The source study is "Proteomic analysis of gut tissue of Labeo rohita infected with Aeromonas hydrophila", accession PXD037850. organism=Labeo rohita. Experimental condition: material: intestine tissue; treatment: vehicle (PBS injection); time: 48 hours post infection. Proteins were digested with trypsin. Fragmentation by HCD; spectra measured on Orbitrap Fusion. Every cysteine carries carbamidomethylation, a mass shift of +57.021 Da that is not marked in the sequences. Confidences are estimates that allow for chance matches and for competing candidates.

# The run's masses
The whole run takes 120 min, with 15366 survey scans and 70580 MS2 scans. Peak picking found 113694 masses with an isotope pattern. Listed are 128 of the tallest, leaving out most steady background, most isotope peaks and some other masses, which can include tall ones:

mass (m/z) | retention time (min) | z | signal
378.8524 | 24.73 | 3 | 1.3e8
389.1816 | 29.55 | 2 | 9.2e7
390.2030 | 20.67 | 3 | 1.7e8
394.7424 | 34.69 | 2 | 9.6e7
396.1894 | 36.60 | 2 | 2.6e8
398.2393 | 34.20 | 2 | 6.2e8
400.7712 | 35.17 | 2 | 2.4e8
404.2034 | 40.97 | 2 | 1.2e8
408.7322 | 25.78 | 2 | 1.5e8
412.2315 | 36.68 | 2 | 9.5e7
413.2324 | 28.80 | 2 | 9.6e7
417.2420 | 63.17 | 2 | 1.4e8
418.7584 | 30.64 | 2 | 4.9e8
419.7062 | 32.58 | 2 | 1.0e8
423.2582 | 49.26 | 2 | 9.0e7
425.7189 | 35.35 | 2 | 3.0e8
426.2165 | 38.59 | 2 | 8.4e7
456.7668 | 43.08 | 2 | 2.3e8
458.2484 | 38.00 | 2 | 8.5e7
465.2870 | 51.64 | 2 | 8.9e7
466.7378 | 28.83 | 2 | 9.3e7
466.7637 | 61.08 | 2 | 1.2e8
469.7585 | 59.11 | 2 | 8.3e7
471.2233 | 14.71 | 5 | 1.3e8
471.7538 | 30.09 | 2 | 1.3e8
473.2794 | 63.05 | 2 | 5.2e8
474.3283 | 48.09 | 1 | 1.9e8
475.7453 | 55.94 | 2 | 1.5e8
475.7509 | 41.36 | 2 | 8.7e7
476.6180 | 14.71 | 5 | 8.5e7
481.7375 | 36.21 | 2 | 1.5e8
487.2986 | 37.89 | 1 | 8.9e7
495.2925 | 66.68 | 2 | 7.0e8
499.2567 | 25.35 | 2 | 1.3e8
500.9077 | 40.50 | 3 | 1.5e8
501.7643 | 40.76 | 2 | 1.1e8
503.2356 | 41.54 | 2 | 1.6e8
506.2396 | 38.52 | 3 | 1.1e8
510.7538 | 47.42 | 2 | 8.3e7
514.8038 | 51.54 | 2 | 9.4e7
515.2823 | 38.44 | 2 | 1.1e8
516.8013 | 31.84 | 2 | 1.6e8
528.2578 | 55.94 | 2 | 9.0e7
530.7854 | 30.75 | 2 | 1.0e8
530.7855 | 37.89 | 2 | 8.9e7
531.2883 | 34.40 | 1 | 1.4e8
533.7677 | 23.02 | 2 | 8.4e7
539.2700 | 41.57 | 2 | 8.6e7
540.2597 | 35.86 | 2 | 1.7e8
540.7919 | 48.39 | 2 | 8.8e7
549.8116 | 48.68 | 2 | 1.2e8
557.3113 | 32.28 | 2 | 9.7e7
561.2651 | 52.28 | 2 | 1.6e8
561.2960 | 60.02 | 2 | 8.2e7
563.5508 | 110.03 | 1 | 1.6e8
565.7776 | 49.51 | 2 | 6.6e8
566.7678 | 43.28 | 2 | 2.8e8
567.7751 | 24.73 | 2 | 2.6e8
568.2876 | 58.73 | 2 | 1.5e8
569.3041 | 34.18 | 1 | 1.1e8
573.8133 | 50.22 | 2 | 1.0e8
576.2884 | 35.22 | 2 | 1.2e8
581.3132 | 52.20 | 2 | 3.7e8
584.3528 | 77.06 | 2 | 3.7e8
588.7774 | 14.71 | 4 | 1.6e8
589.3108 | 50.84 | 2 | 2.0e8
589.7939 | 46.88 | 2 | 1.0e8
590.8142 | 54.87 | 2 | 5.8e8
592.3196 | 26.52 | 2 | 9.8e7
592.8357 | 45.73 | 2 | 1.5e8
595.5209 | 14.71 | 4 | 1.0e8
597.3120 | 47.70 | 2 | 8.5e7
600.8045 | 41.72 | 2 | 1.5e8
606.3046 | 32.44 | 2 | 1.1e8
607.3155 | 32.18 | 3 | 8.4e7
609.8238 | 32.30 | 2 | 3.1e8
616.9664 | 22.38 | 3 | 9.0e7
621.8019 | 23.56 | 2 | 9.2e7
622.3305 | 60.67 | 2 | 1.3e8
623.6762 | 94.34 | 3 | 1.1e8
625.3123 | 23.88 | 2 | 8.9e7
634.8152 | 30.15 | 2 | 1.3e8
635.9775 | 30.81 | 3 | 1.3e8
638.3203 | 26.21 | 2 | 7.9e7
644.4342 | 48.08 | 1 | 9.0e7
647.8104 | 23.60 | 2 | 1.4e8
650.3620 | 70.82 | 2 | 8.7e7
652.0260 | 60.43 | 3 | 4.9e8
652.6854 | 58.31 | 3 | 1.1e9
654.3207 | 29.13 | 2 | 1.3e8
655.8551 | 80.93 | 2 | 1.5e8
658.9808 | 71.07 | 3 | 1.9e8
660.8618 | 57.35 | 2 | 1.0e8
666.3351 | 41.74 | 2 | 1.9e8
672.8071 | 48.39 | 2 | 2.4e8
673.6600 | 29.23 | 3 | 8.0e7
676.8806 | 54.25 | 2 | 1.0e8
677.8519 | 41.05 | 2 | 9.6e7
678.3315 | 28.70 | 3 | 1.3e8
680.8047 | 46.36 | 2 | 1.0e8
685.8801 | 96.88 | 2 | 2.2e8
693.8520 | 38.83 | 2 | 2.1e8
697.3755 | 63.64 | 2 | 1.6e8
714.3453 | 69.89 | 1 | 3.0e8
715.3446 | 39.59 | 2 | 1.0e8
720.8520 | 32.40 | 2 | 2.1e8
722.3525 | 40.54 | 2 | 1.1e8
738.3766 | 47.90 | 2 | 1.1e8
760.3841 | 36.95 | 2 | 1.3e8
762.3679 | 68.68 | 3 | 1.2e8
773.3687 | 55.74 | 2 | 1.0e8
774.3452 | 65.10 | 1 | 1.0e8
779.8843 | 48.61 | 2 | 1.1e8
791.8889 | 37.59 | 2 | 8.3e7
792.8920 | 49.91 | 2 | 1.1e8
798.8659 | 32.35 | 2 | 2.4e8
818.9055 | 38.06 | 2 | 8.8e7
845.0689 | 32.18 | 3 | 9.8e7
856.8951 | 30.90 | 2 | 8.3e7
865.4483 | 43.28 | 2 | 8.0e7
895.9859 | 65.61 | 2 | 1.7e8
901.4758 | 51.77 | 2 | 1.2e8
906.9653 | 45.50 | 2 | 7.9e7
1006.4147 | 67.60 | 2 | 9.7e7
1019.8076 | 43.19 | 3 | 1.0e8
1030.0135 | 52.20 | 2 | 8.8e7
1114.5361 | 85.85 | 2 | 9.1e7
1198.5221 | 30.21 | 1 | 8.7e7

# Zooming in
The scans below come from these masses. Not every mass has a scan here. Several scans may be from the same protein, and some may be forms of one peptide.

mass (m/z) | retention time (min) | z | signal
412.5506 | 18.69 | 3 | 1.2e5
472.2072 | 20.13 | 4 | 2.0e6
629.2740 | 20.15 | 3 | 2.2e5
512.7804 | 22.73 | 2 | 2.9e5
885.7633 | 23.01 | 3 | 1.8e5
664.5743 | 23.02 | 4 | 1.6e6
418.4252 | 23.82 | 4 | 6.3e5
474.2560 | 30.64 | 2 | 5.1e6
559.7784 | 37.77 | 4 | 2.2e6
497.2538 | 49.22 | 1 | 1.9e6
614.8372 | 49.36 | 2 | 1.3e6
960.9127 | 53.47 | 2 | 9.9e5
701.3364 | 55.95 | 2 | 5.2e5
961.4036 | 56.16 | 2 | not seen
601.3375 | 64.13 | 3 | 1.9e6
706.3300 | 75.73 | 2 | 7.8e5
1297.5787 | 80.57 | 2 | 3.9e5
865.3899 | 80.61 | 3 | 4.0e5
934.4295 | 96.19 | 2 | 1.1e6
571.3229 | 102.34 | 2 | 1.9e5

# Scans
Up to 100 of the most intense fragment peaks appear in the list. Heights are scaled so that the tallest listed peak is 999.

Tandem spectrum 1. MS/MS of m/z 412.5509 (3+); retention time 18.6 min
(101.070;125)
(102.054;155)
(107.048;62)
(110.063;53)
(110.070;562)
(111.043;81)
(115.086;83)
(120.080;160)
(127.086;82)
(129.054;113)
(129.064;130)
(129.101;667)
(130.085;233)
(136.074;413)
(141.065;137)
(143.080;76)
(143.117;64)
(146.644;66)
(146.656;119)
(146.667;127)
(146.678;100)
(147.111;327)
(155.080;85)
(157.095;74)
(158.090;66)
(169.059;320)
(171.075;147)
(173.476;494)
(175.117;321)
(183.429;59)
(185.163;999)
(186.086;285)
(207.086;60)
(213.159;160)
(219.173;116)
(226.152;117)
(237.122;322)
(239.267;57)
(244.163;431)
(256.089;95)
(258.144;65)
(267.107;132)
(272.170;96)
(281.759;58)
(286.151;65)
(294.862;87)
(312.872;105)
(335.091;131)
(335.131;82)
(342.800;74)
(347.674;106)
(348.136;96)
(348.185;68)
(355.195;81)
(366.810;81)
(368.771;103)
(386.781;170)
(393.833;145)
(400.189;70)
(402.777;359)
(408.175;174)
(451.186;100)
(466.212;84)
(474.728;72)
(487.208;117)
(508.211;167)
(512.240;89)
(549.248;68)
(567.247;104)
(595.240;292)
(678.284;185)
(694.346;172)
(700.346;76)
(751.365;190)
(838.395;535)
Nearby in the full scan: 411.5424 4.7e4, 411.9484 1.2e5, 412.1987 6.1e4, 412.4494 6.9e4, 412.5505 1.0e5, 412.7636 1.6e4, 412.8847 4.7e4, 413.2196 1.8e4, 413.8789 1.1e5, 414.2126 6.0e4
Leading candidate: LVGQSGPSHEPK (confidence 99%)
Peak identities:
147.111: y1
244.163: y2
694.346: y6
347.674: y6 2+
751.365: y7
838.395: y8
512.240: y10 2+
213.159: b2
129.101: y1-H2O
130.085: y1-NH3
226.152: y2-H2O
355.195: y3-H2O
474.728: y9-H2O 2+
185.163: a2
451.186: PSHE internal
101.070: Imm-Q
102.054: Imm-E
110.070: Imm-H

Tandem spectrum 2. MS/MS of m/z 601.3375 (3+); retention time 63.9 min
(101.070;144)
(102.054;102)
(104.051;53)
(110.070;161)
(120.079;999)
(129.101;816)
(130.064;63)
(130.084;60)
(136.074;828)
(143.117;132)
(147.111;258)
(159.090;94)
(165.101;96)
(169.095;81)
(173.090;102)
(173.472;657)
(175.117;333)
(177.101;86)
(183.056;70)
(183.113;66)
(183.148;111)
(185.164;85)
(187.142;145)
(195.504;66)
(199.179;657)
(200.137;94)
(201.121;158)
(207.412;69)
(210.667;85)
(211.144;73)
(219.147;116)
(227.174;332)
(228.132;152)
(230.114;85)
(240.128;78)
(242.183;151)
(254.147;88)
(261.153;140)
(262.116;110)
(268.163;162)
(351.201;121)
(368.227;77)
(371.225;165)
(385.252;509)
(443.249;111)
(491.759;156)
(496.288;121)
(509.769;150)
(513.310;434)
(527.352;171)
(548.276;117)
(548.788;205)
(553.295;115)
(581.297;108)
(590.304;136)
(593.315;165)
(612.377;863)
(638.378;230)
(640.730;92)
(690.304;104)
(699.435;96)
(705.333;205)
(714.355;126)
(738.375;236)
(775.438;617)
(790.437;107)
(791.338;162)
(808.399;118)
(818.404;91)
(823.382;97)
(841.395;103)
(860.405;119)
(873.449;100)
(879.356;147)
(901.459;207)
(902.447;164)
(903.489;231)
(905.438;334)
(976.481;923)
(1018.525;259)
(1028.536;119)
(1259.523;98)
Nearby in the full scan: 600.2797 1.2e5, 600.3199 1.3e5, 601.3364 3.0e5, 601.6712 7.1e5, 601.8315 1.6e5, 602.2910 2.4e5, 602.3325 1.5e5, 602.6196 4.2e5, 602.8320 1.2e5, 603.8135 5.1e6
Leading candidate: LKEPAVFNQYVQPIR (confidence 99%)
Peak identities:
175.117: y1
385.252: y3
513.310: y4
612.377: y5
775.438: y6
903.489: y7
242.183: b2
371.225: b3
638.378: b6
368.227: y3-NH3
496.288: y4-NH3
261.153: b5-H2O 2+
268.163: PAV internal
101.070: Imm-Q
102.054: Imm-E
120.079: Imm-F
136.074: Imm-Y

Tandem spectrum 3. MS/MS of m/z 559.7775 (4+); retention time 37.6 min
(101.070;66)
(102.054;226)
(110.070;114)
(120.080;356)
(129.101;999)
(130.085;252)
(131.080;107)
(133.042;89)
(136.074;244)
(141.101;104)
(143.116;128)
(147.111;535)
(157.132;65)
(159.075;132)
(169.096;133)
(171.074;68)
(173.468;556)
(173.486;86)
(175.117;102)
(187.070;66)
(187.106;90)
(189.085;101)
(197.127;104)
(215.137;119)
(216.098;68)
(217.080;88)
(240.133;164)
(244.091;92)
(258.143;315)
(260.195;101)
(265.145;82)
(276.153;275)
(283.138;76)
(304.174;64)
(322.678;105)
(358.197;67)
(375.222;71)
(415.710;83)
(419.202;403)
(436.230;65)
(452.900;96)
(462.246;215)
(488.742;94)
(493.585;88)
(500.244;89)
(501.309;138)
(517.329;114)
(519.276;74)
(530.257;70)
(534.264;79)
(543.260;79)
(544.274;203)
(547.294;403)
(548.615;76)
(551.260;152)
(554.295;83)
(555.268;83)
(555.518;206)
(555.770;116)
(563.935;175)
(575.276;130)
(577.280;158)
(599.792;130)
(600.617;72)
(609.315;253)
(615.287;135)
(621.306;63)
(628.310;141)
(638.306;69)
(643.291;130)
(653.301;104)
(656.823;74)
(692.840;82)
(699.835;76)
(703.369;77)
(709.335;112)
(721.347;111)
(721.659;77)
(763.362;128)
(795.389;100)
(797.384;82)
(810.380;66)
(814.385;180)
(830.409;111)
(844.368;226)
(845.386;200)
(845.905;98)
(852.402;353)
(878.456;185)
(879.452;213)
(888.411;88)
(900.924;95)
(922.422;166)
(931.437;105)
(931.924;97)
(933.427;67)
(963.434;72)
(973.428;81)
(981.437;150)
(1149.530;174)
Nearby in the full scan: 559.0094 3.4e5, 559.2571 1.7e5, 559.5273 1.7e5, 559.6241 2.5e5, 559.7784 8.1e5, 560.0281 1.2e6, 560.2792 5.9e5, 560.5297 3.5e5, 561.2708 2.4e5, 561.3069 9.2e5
Leading candidate: RFDKPADEKPAEGGEFSVEK (confidence 99%)
Peak identities:
147.111: y1
276.153: y2
375.222: y3
462.246: y4
609.315: y5
795.389: y7
852.402: y8
981.437: y9
1149.530: y11
575.276: y11 2+
845.386: y16 2+
563.935: y16 3+
304.174: b2
419.202: b3
547.294: b4
322.678: b5 2+
358.197: b6 2+
830.409: b7
415.710: b7 2+
544.274: b9 2+
628.310: b11 2+
692.840: b12 2+
721.347: b13 2+
500.244: b14 3+
814.385: b15 2+
543.260: b15 3+
931.437: b17 2+
129.101: y1-H2O
130.085: y1-NH3
258.143: y2-H2O
963.434: y9-H2O
900.924: y17-NH3 2+
265.145: b4-H2O 2+
922.422: b17-H2O 2+
555.268: precursor-H2O 4+
555.518: precursor-NH3 4+
141.101: PA-CO internal
159.075: AD-CO internal
169.096: PA internal
187.070: AD internal
187.106: SV internal
244.091: EGG internal
638.306: PADEKP internal
102.054: Imm-E
120.080: Imm-F
555.770: precursor-NH3 4+ 13C

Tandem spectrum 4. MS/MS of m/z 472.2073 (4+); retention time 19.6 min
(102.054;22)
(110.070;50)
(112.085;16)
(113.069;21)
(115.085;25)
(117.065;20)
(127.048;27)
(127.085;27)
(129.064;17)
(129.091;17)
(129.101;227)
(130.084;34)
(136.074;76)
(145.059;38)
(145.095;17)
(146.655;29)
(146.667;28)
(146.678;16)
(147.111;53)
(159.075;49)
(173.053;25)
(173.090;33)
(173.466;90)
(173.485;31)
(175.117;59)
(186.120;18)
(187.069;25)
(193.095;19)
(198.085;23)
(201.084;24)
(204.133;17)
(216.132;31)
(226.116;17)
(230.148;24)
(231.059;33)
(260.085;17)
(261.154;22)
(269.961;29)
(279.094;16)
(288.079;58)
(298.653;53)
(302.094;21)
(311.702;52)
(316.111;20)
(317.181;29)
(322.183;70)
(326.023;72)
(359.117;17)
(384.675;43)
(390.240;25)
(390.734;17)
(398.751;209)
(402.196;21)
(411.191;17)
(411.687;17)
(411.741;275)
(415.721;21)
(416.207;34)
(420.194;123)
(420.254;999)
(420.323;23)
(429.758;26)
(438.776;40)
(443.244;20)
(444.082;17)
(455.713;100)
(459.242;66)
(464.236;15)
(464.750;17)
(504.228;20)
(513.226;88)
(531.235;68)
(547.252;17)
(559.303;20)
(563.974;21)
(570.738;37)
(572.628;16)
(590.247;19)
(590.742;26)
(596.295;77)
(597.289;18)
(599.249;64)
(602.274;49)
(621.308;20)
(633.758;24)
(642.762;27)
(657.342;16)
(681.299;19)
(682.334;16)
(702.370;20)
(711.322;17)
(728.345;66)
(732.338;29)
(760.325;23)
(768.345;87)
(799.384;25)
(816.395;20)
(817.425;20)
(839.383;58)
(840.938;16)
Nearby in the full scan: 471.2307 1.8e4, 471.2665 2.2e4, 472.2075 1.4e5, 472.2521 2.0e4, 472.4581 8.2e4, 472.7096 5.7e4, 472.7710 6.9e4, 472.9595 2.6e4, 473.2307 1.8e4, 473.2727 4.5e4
Leading candidate: SKAEDASGDDAAGDHHFR (confidence 99%)
Peak identities:
175.117: y1
322.183: y2
459.242: y3
596.295: y4
298.653: y4 2+
711.322: y5
768.345: y6
384.675: y6 2+
839.383: y7
420.194: y7 2+
455.713: y8 2+
513.226: y9 2+
570.738: y10 2+
599.249: y11 2+
642.762: y12 2+
216.132: b2
416.207: b4
531.235: b5
602.274: b6
411.191: y7-H2O 2+
590.247: y11-H2O 2+
633.758: y12-H2O 2+
260.085: SGD internal
288.079: GDD internal
302.094: DDA internal
316.111: AED internal
359.117: GDDA internal
102.054: Imm-E
110.070: Imm-H
112.085: Imm-R-NH3

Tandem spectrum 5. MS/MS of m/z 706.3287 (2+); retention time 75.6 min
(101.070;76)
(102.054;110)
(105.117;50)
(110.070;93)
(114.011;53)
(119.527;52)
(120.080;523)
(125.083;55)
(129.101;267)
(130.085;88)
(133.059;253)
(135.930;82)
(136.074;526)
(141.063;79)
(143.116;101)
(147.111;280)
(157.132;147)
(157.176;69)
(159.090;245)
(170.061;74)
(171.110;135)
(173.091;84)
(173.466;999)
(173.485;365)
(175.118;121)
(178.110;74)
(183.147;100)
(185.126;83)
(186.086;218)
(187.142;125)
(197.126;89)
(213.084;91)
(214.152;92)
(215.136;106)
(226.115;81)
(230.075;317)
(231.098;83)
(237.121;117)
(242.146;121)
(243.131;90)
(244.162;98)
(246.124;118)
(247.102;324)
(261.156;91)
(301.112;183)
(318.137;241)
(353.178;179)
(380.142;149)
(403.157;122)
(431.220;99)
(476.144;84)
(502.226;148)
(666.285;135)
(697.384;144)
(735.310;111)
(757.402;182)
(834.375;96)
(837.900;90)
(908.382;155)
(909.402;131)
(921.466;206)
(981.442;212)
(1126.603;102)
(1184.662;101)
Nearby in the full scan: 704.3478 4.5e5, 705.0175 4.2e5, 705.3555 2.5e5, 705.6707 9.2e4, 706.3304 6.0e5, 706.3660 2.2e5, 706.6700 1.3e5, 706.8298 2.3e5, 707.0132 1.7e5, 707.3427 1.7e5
Leading candidate: YTDWVQSTIANN (confidence 90%)
Peak identities:
133.059: y1
247.102: y2
318.137: y3
431.220: y4
380.142: b3
230.075: y2-NH3
301.112: y3-NH3
237.121: a2
403.157: TDW internal
502.226: TDWV internal
101.070: Imm-Q
136.074: Imm-Y
159.090: Imm-W

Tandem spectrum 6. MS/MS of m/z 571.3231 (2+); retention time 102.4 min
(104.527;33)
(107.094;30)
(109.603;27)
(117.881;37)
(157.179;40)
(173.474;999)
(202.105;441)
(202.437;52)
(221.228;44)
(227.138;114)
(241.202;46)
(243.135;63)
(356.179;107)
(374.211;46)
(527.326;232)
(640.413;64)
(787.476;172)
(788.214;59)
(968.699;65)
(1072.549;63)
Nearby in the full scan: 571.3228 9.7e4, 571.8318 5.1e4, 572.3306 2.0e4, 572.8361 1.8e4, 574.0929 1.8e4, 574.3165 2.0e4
Leading candidate: unidentified

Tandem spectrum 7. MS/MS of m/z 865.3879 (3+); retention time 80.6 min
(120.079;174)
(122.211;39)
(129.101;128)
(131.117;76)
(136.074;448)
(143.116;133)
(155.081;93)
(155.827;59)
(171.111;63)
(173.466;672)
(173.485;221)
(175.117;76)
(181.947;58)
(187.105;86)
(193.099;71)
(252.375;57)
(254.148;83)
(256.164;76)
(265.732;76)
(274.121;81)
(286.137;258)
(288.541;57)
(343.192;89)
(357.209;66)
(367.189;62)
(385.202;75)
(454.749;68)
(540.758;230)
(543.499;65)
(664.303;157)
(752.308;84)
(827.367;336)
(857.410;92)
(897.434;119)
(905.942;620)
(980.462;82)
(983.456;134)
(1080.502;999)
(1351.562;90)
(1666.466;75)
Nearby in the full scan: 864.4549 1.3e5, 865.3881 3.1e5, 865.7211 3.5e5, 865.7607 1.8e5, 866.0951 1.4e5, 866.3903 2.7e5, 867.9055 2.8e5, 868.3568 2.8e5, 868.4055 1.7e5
Leading candidate: GVVSWGYGCAEQGYPGVYTEVCR (confidence 90%)
Peak identities:
175.117: y1
664.303: y5
827.367: y6
983.456: y8
1080.502: y9
540.758: y9 2+
256.164: b3
343.192: b4
1351.562: b13
129.101: a2
155.081: PG internal
187.105: VS internal
254.148: PGV internal
136.074: Imm-Y

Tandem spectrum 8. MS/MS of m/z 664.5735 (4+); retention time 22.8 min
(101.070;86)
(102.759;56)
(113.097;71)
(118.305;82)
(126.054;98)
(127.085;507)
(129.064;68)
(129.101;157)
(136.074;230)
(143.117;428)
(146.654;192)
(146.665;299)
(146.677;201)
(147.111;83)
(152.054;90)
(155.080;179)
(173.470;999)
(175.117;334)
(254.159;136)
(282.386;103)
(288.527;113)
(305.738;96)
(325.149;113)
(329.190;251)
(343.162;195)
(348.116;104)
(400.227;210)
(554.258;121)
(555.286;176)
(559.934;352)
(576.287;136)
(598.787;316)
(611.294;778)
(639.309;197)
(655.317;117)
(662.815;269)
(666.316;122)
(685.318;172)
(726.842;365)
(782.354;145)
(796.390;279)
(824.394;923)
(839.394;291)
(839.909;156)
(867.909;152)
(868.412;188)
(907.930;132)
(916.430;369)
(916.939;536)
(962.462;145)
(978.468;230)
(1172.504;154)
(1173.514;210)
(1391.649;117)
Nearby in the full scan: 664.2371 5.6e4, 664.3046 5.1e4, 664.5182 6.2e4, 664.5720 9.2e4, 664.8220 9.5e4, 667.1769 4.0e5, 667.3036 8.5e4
Leading candidate: RPEQQGQPGPQQQGGQGEGRPPADR (confidence 90%)
Peak identities:
175.117: y1
555.286: y5
598.787: y12 2+
662.815: y13 2+
726.842: y14 2+
839.394: y16 2+
559.934: y16 3+
867.909: y17 2+
916.430: y18 2+
611.294: y18 3+
254.159: b2
639.309: b5
824.394: b7
978.468: b9
666.316: b12 2+
782.354: y15-NH3 2+
907.930: y18-NH3 2+
127.085: PG-CO internal
155.080: PG internal
101.070: Imm-Q
868.412: y17 2+ 13C
916.939: y18 2+ 13C

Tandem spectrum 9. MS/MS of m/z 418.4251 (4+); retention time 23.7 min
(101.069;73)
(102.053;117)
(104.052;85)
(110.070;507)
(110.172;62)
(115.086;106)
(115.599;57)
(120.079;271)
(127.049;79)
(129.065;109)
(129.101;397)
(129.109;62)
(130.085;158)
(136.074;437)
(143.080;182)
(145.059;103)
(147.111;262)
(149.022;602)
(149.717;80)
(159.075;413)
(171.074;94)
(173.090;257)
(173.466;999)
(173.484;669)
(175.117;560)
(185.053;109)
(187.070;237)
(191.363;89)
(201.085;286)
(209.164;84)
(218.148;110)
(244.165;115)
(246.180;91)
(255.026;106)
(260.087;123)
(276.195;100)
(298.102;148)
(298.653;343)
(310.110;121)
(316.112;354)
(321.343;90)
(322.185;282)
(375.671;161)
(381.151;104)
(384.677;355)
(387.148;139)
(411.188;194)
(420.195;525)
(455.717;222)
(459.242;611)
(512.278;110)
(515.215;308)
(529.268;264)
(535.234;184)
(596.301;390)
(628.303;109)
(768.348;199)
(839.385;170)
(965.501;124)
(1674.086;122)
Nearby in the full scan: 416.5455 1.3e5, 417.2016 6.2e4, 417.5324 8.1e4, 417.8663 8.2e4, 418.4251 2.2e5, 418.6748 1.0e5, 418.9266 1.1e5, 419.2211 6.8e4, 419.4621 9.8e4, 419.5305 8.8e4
Against scan 4, the neutral mass is about 215.13 Da lighter. Recurring here: that scan's y3, y4, y4 2+, y6, y6 2+, y7, y7 2+ and y8 2+. Moved by the same mass: that scan's b5 to 316.112 (b3 here), b6 to 387.148 (b4 here).
Leading candidate: AEDASGDDAAGDHHFR (confidence 99%)
Peak identities:
175.117: y1
322.185: y2
459.242: y3
596.301: y4
298.653: y4 2+
768.348: y6
384.677: y6 2+
839.385: y7
420.195: y7 2+
455.717: y8 2+
201.085: b2
316.112: b3
387.148: b4
375.671: y6-H2O 2+
411.188: y7-H2O 2+
298.102: b3-H2O
173.090: a2
101.069: AG-CO internal
115.086: AA-CO internal
127.049: SG-H2O internal
129.065: AG internal
143.080: AA internal
145.059: SG internal
159.075: AS internal
187.070: DA internal
260.087: SGD internal
310.110: GDH internal
381.151: AGDH internal
102.053: Imm-E
110.070: Imm-H
120.079: Imm-F

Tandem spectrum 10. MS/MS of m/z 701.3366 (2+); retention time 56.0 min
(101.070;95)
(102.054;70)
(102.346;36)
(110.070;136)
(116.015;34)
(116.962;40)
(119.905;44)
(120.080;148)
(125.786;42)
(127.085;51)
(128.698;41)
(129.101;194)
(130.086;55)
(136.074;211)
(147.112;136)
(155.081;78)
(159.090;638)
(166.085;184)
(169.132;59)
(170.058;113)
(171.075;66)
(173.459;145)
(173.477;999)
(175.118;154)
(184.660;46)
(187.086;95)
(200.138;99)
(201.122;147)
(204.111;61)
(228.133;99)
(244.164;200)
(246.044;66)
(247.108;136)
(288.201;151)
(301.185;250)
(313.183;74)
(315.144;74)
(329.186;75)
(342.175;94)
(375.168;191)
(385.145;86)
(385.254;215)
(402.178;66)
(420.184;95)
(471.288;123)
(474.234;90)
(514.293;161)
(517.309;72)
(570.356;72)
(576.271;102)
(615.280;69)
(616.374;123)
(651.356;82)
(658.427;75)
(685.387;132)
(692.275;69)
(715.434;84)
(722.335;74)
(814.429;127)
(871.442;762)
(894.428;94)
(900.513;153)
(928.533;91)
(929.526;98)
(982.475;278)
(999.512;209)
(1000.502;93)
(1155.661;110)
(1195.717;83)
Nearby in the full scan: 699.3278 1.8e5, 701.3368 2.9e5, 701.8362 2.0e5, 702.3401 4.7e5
Leading candidate: ESWQGEDVGIGPK (confidence 99%)
Peak identities:
147.112: y1
244.164: y2
301.185: y3
471.288: y5
570.356: y6
685.387: y7
814.429: y8
871.442: y9
999.512: y10
129.101: y1-H2O
130.086: y1-NH3
982.475: y10-NH3
385.145: b3-H2O
102.054: a1
375.168: a3
228.133: GIG internal
402.178: SWQ internal
101.070: Imm-Q
159.090: Imm-W
Probable co-eluting peptide: VM(+15.99)QVVNADAIVVK (2+), giving b2 247.108, b4 474.234, y7 715.434, y9 928.533, y11 1155.661

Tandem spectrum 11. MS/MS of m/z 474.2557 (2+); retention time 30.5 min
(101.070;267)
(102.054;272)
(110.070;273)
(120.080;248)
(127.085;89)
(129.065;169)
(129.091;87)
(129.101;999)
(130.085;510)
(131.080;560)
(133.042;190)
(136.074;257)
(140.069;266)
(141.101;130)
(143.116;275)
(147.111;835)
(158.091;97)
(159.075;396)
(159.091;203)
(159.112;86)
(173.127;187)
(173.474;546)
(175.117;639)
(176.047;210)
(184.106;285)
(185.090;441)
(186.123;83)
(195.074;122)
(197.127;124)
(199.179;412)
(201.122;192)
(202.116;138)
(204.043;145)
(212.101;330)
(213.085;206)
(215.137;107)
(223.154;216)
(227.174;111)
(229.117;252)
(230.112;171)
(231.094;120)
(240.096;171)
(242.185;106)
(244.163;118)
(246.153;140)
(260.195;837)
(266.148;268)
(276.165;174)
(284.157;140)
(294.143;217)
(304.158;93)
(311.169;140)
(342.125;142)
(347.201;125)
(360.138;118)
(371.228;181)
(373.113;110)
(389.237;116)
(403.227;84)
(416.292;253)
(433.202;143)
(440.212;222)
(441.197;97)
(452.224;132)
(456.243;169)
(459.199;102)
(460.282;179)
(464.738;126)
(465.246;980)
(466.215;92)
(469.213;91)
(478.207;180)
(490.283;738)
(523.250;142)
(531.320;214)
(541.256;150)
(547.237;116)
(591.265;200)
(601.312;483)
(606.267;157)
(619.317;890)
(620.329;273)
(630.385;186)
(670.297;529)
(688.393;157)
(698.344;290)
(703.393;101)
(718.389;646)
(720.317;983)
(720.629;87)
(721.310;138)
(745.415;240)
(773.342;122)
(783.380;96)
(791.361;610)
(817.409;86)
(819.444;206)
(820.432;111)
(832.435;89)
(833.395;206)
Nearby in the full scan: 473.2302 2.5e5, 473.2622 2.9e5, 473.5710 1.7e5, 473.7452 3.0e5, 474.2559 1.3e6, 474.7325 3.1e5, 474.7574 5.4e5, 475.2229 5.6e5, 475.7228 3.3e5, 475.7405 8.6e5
Leading candidate: QTVETELK (confidence 99%)
Peak identities:
147.111: y1
260.195: y2
389.237: y3
490.283: y4
718.389: y6
819.444: y7
230.112: b2
129.101: y1-H2O
130.085: y1-NH3
242.185: y2-H2O
371.228: y3-H2O
601.312: y5-H2O
212.101: b2-H2O
213.085: b2-NH3
311.169: b3-H2O
440.212: b4-H2O
441.197: b4-NH3
541.256: b5-H2O
670.297: b6-H2O
783.380: b7-H2O
101.070: a1
202.116: a2
465.246: precursor-H2O 2+
342.125: ETE-H2O internal
360.138: ETE internal
102.054: Imm-E

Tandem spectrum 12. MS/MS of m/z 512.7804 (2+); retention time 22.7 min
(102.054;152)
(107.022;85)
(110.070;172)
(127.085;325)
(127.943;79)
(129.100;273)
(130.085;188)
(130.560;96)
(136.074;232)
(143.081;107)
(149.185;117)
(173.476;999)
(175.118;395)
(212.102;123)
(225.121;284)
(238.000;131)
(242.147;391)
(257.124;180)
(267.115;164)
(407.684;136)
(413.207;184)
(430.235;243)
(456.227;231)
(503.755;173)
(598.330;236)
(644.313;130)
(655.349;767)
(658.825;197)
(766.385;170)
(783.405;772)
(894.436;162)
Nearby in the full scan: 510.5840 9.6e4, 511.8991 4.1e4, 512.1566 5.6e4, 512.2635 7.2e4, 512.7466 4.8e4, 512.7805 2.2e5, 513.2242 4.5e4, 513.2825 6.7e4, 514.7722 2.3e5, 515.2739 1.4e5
Leading candidate: IQQGPAPGTR (confidence 99%)
Peak identities:
175.118: y1
430.235: y4
598.330: y6
655.349: y7
783.405: y8
456.227: y9 2+
242.147: b2
413.207: y4-NH3
766.385: y8-NH3
894.436: y9-NH3
225.121: b2-NH3
257.124: QQ internal

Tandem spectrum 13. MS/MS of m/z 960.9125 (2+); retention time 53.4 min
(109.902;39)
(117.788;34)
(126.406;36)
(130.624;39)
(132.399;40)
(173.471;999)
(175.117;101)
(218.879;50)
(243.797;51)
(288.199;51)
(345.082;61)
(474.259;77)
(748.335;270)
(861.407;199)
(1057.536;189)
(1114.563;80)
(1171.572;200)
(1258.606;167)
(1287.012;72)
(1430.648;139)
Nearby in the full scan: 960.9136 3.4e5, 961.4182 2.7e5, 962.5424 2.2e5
Leading candidate: DSCQGDSGGPVICNGELR (confidence 99%)
Peak identities:
175.117: y1
288.199: y2
474.259: y4
748.335: y6
861.407: y7
1057.536: y9
1114.563: y10
1171.572: y11
1258.606: y12
1430.648: y14
345.082: b3-H2O

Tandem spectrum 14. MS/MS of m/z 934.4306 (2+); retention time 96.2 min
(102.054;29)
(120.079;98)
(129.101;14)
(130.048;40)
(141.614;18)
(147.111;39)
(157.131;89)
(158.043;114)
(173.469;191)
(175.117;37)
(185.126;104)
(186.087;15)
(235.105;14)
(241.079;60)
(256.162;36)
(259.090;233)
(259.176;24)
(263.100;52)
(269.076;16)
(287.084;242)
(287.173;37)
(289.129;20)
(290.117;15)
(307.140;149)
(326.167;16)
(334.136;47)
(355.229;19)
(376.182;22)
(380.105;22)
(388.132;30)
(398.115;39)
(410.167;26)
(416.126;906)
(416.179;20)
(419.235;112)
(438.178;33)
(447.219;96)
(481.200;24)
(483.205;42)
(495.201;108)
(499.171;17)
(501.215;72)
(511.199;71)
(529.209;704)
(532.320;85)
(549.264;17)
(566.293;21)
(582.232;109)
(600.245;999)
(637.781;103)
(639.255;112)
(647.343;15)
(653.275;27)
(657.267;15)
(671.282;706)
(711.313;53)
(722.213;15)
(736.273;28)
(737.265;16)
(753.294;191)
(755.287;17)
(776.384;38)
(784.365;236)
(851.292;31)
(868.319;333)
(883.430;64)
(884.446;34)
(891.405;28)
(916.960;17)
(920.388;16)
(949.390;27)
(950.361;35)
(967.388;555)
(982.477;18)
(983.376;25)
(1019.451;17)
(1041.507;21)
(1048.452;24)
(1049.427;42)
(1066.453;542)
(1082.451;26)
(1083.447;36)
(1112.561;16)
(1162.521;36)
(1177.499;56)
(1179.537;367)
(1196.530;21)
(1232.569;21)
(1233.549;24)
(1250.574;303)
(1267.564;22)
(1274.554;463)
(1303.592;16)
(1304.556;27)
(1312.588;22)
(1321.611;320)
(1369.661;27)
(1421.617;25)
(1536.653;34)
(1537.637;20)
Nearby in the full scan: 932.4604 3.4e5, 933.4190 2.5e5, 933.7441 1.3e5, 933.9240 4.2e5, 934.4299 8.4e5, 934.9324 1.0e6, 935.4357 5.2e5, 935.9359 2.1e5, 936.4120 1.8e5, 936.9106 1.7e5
Leading candidate: ALFDFPGNDDEDLPFR (confidence 90%)
Peak identities:
175.117: y1
419.235: y3
532.320: y4
647.343: y5
776.384: y6
891.405: y7
1177.499: y10
1274.554: y11
637.781: y11 2+
1421.617: y12
711.313: y12 2+
1536.653: y13
185.126: b2
447.219: b4
157.131: a2
102.054: Imm-E
120.079: Imm-F

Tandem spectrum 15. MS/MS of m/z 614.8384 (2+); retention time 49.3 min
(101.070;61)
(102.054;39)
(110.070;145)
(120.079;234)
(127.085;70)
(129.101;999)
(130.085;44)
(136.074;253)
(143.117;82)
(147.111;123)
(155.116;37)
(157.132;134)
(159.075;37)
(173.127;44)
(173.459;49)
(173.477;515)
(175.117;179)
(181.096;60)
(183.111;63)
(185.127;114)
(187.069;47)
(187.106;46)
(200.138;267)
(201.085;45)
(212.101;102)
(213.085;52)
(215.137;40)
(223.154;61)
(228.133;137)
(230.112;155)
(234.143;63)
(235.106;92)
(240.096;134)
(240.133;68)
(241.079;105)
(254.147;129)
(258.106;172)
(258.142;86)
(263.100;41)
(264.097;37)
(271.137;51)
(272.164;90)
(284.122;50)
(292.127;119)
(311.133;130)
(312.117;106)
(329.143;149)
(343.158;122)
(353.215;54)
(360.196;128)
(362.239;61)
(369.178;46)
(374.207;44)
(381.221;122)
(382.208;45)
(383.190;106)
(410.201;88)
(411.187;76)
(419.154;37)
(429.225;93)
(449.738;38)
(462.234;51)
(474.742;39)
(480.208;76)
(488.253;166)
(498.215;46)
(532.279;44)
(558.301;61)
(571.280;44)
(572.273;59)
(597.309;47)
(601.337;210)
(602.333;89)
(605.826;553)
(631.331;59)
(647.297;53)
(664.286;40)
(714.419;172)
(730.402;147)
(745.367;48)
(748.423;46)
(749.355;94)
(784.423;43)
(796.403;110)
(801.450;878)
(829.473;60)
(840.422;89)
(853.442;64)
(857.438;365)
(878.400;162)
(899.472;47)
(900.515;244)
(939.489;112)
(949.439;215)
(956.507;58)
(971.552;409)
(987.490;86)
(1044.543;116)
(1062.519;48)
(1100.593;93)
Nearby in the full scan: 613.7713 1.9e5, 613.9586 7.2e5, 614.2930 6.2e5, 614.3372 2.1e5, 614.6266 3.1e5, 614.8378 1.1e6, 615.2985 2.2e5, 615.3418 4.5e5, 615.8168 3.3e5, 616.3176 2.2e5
Leading candidate: QEAVSLLQGQR (confidence 99%)
Peak identities:
175.117: y1
360.196: y3
488.253: y4
601.337: y5
714.419: y6
801.450: y7
900.515: y8
971.552: y9
1100.593: y10
258.106: b2
329.143: b3
784.423: y7-NH3
240.096: b2-H2O
241.079: b2-NH3
311.133: b3-H2O
312.117: b3-NH3
410.201: b4-H2O
411.187: b4-NH3
498.215: b5-NH3
101.070: a1
230.112: a2
605.826: precursor-H2O 2+
240.133: AVS-H2O internal
258.142: AVS internal
102.054: Imm-E

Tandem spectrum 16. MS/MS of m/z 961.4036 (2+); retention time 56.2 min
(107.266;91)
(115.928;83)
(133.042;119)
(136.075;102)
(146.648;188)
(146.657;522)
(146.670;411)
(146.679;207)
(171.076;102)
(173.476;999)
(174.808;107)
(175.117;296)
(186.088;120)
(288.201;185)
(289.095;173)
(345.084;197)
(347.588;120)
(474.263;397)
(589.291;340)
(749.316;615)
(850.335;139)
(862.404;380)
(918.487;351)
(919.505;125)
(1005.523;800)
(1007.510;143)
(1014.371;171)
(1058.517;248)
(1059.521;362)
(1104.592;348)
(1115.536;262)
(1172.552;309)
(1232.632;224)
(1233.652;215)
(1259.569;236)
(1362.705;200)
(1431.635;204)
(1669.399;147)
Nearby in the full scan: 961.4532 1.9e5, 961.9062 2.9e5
Relative to scan 13, this peptide measures about 0.98 Da heavier. Shared peaks include scan 13's y1, y2 and y4. Moved by the same mass: scan 13's y6 to 749.316, y7 to 862.404, y9 to 1058.517, y10 to 1115.536, y11 to 1172.552.
Leading candidate: DSCQGDSGGPVICN(+0.98)GELR (confidence 99%)
Peak identities:
175.117: y1
288.201: y2
474.263: y4
589.291: y5
749.316: y6
862.404: y7
1058.517: y9
1115.536: y10
1172.552: y11
1259.569: y12
1431.635: y14
345.084: b3-H2O
133.042: Imm-C(cam)

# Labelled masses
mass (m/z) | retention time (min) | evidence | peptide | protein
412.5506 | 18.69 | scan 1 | LVGQSGPSHEPK | Double-stranded RNA-specific adenosine deaminase (A0ABQ8LXD3)
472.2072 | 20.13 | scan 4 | SKAEDASGDDAAGDHHFR | Plasminogen activator inhibitor 1 RNA-binding-like isoform X1 (A0A498NU78)
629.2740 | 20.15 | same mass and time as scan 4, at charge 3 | SKAEDASGDDAAGDHHFR | Plasminogen activator inhibitor 1 RNA-binding-like isoform X1 (A0A498NU78)
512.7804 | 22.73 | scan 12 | IQQGPAPGTR | Splicing factor 3B subunit 2 (A0ABQ8MJG8)
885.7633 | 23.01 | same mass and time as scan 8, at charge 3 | RPEQQGQPGPQQQGGQGEGRPPADR | Plasminogen activator inhibitor 1 RNA-binding-like isoform X1 (A0A498NU78)
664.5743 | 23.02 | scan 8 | RPEQQGQPGPQQQGGQGEGRPPADR | Plasminogen activator inhibitor 1 RNA-binding-like isoform X1 (A0A498NU78)
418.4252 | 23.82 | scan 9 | AEDASGDDAAGDHHFR | Plasminogen activator inhibitor 1 RNA-binding-like isoform X1 (A0A498NU78)
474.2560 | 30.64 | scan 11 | QTVETELK | 14-3-3 protein epsilon (A0A498NJS6)
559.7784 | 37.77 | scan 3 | RFDKPADEKPAEGGEFSVEK | Plasminogen activator inhibitor 1 RNA-binding-like isoform X1 (A0A498NU78)
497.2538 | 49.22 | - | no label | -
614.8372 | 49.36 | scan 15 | QEAVSLLQGQR | 14-3-3 protein epsilon (A0A498NJS6)
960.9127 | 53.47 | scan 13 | DSCQGDSGGPVICNGELR | trypsin (A0A498LY31)
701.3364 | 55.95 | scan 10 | ESWQGEDVGIGPK | Splicing factor 3B subunit 2 (A0ABQ8MJG8)
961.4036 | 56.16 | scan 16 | DSCQGDSGGPVICN(+0.98)GELR | trypsin (A0A498LY31)
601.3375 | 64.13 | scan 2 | LKEPAVFNQYVQPIR | trypsin (A0A498LY31)
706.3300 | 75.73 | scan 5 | YTDWVQSTIANN | trypsin (A0A498LY31)
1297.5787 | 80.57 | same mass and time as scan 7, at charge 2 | GVVSWGYGCAEQGYPGVYTEVCR | trypsin (A0A498LY31)
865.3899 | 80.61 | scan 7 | GVVSWGYGCAEQGYPGVYTEVCR | trypsin (A0A498LY31)
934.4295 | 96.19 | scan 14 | ALFDFPGNDDEDLPFR | 14-3-3 protein epsilon (A0A498NJS6)
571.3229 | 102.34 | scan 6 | no label | -

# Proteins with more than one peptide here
- Scans 2, 5, 7, 13 and 16: 4 peptides of trypsin (ROHU_037367, A0A498LY31). These scans cover residues 2763-2777 and 2844-2896 of its 2896 residues.
- Scans 3, 4, 8 and 9: 4 peptides of Plasminogen activator inhibitor 1 RNA-binding-like isoform X1 (ROHU_003693, A0A498NU78). These scans cover residues 93-117, 128-147 and 296-313 of its 381 residues.
- Scans 10 and 12: 2 peptides of Splicing factor 3B subunit 2 (H4Q32_002033, A0ABQ8MJG8). These scans cover residues 159-168 and 228-240 of its 861 residues.
- Scans 11, 14 and 15: 3 peptides of 14-3-3 protein epsilon (ROHU_016398, A0A498NJS6). These scans cover residues 21-31, 140-155 and 349-356 of its 517 residues.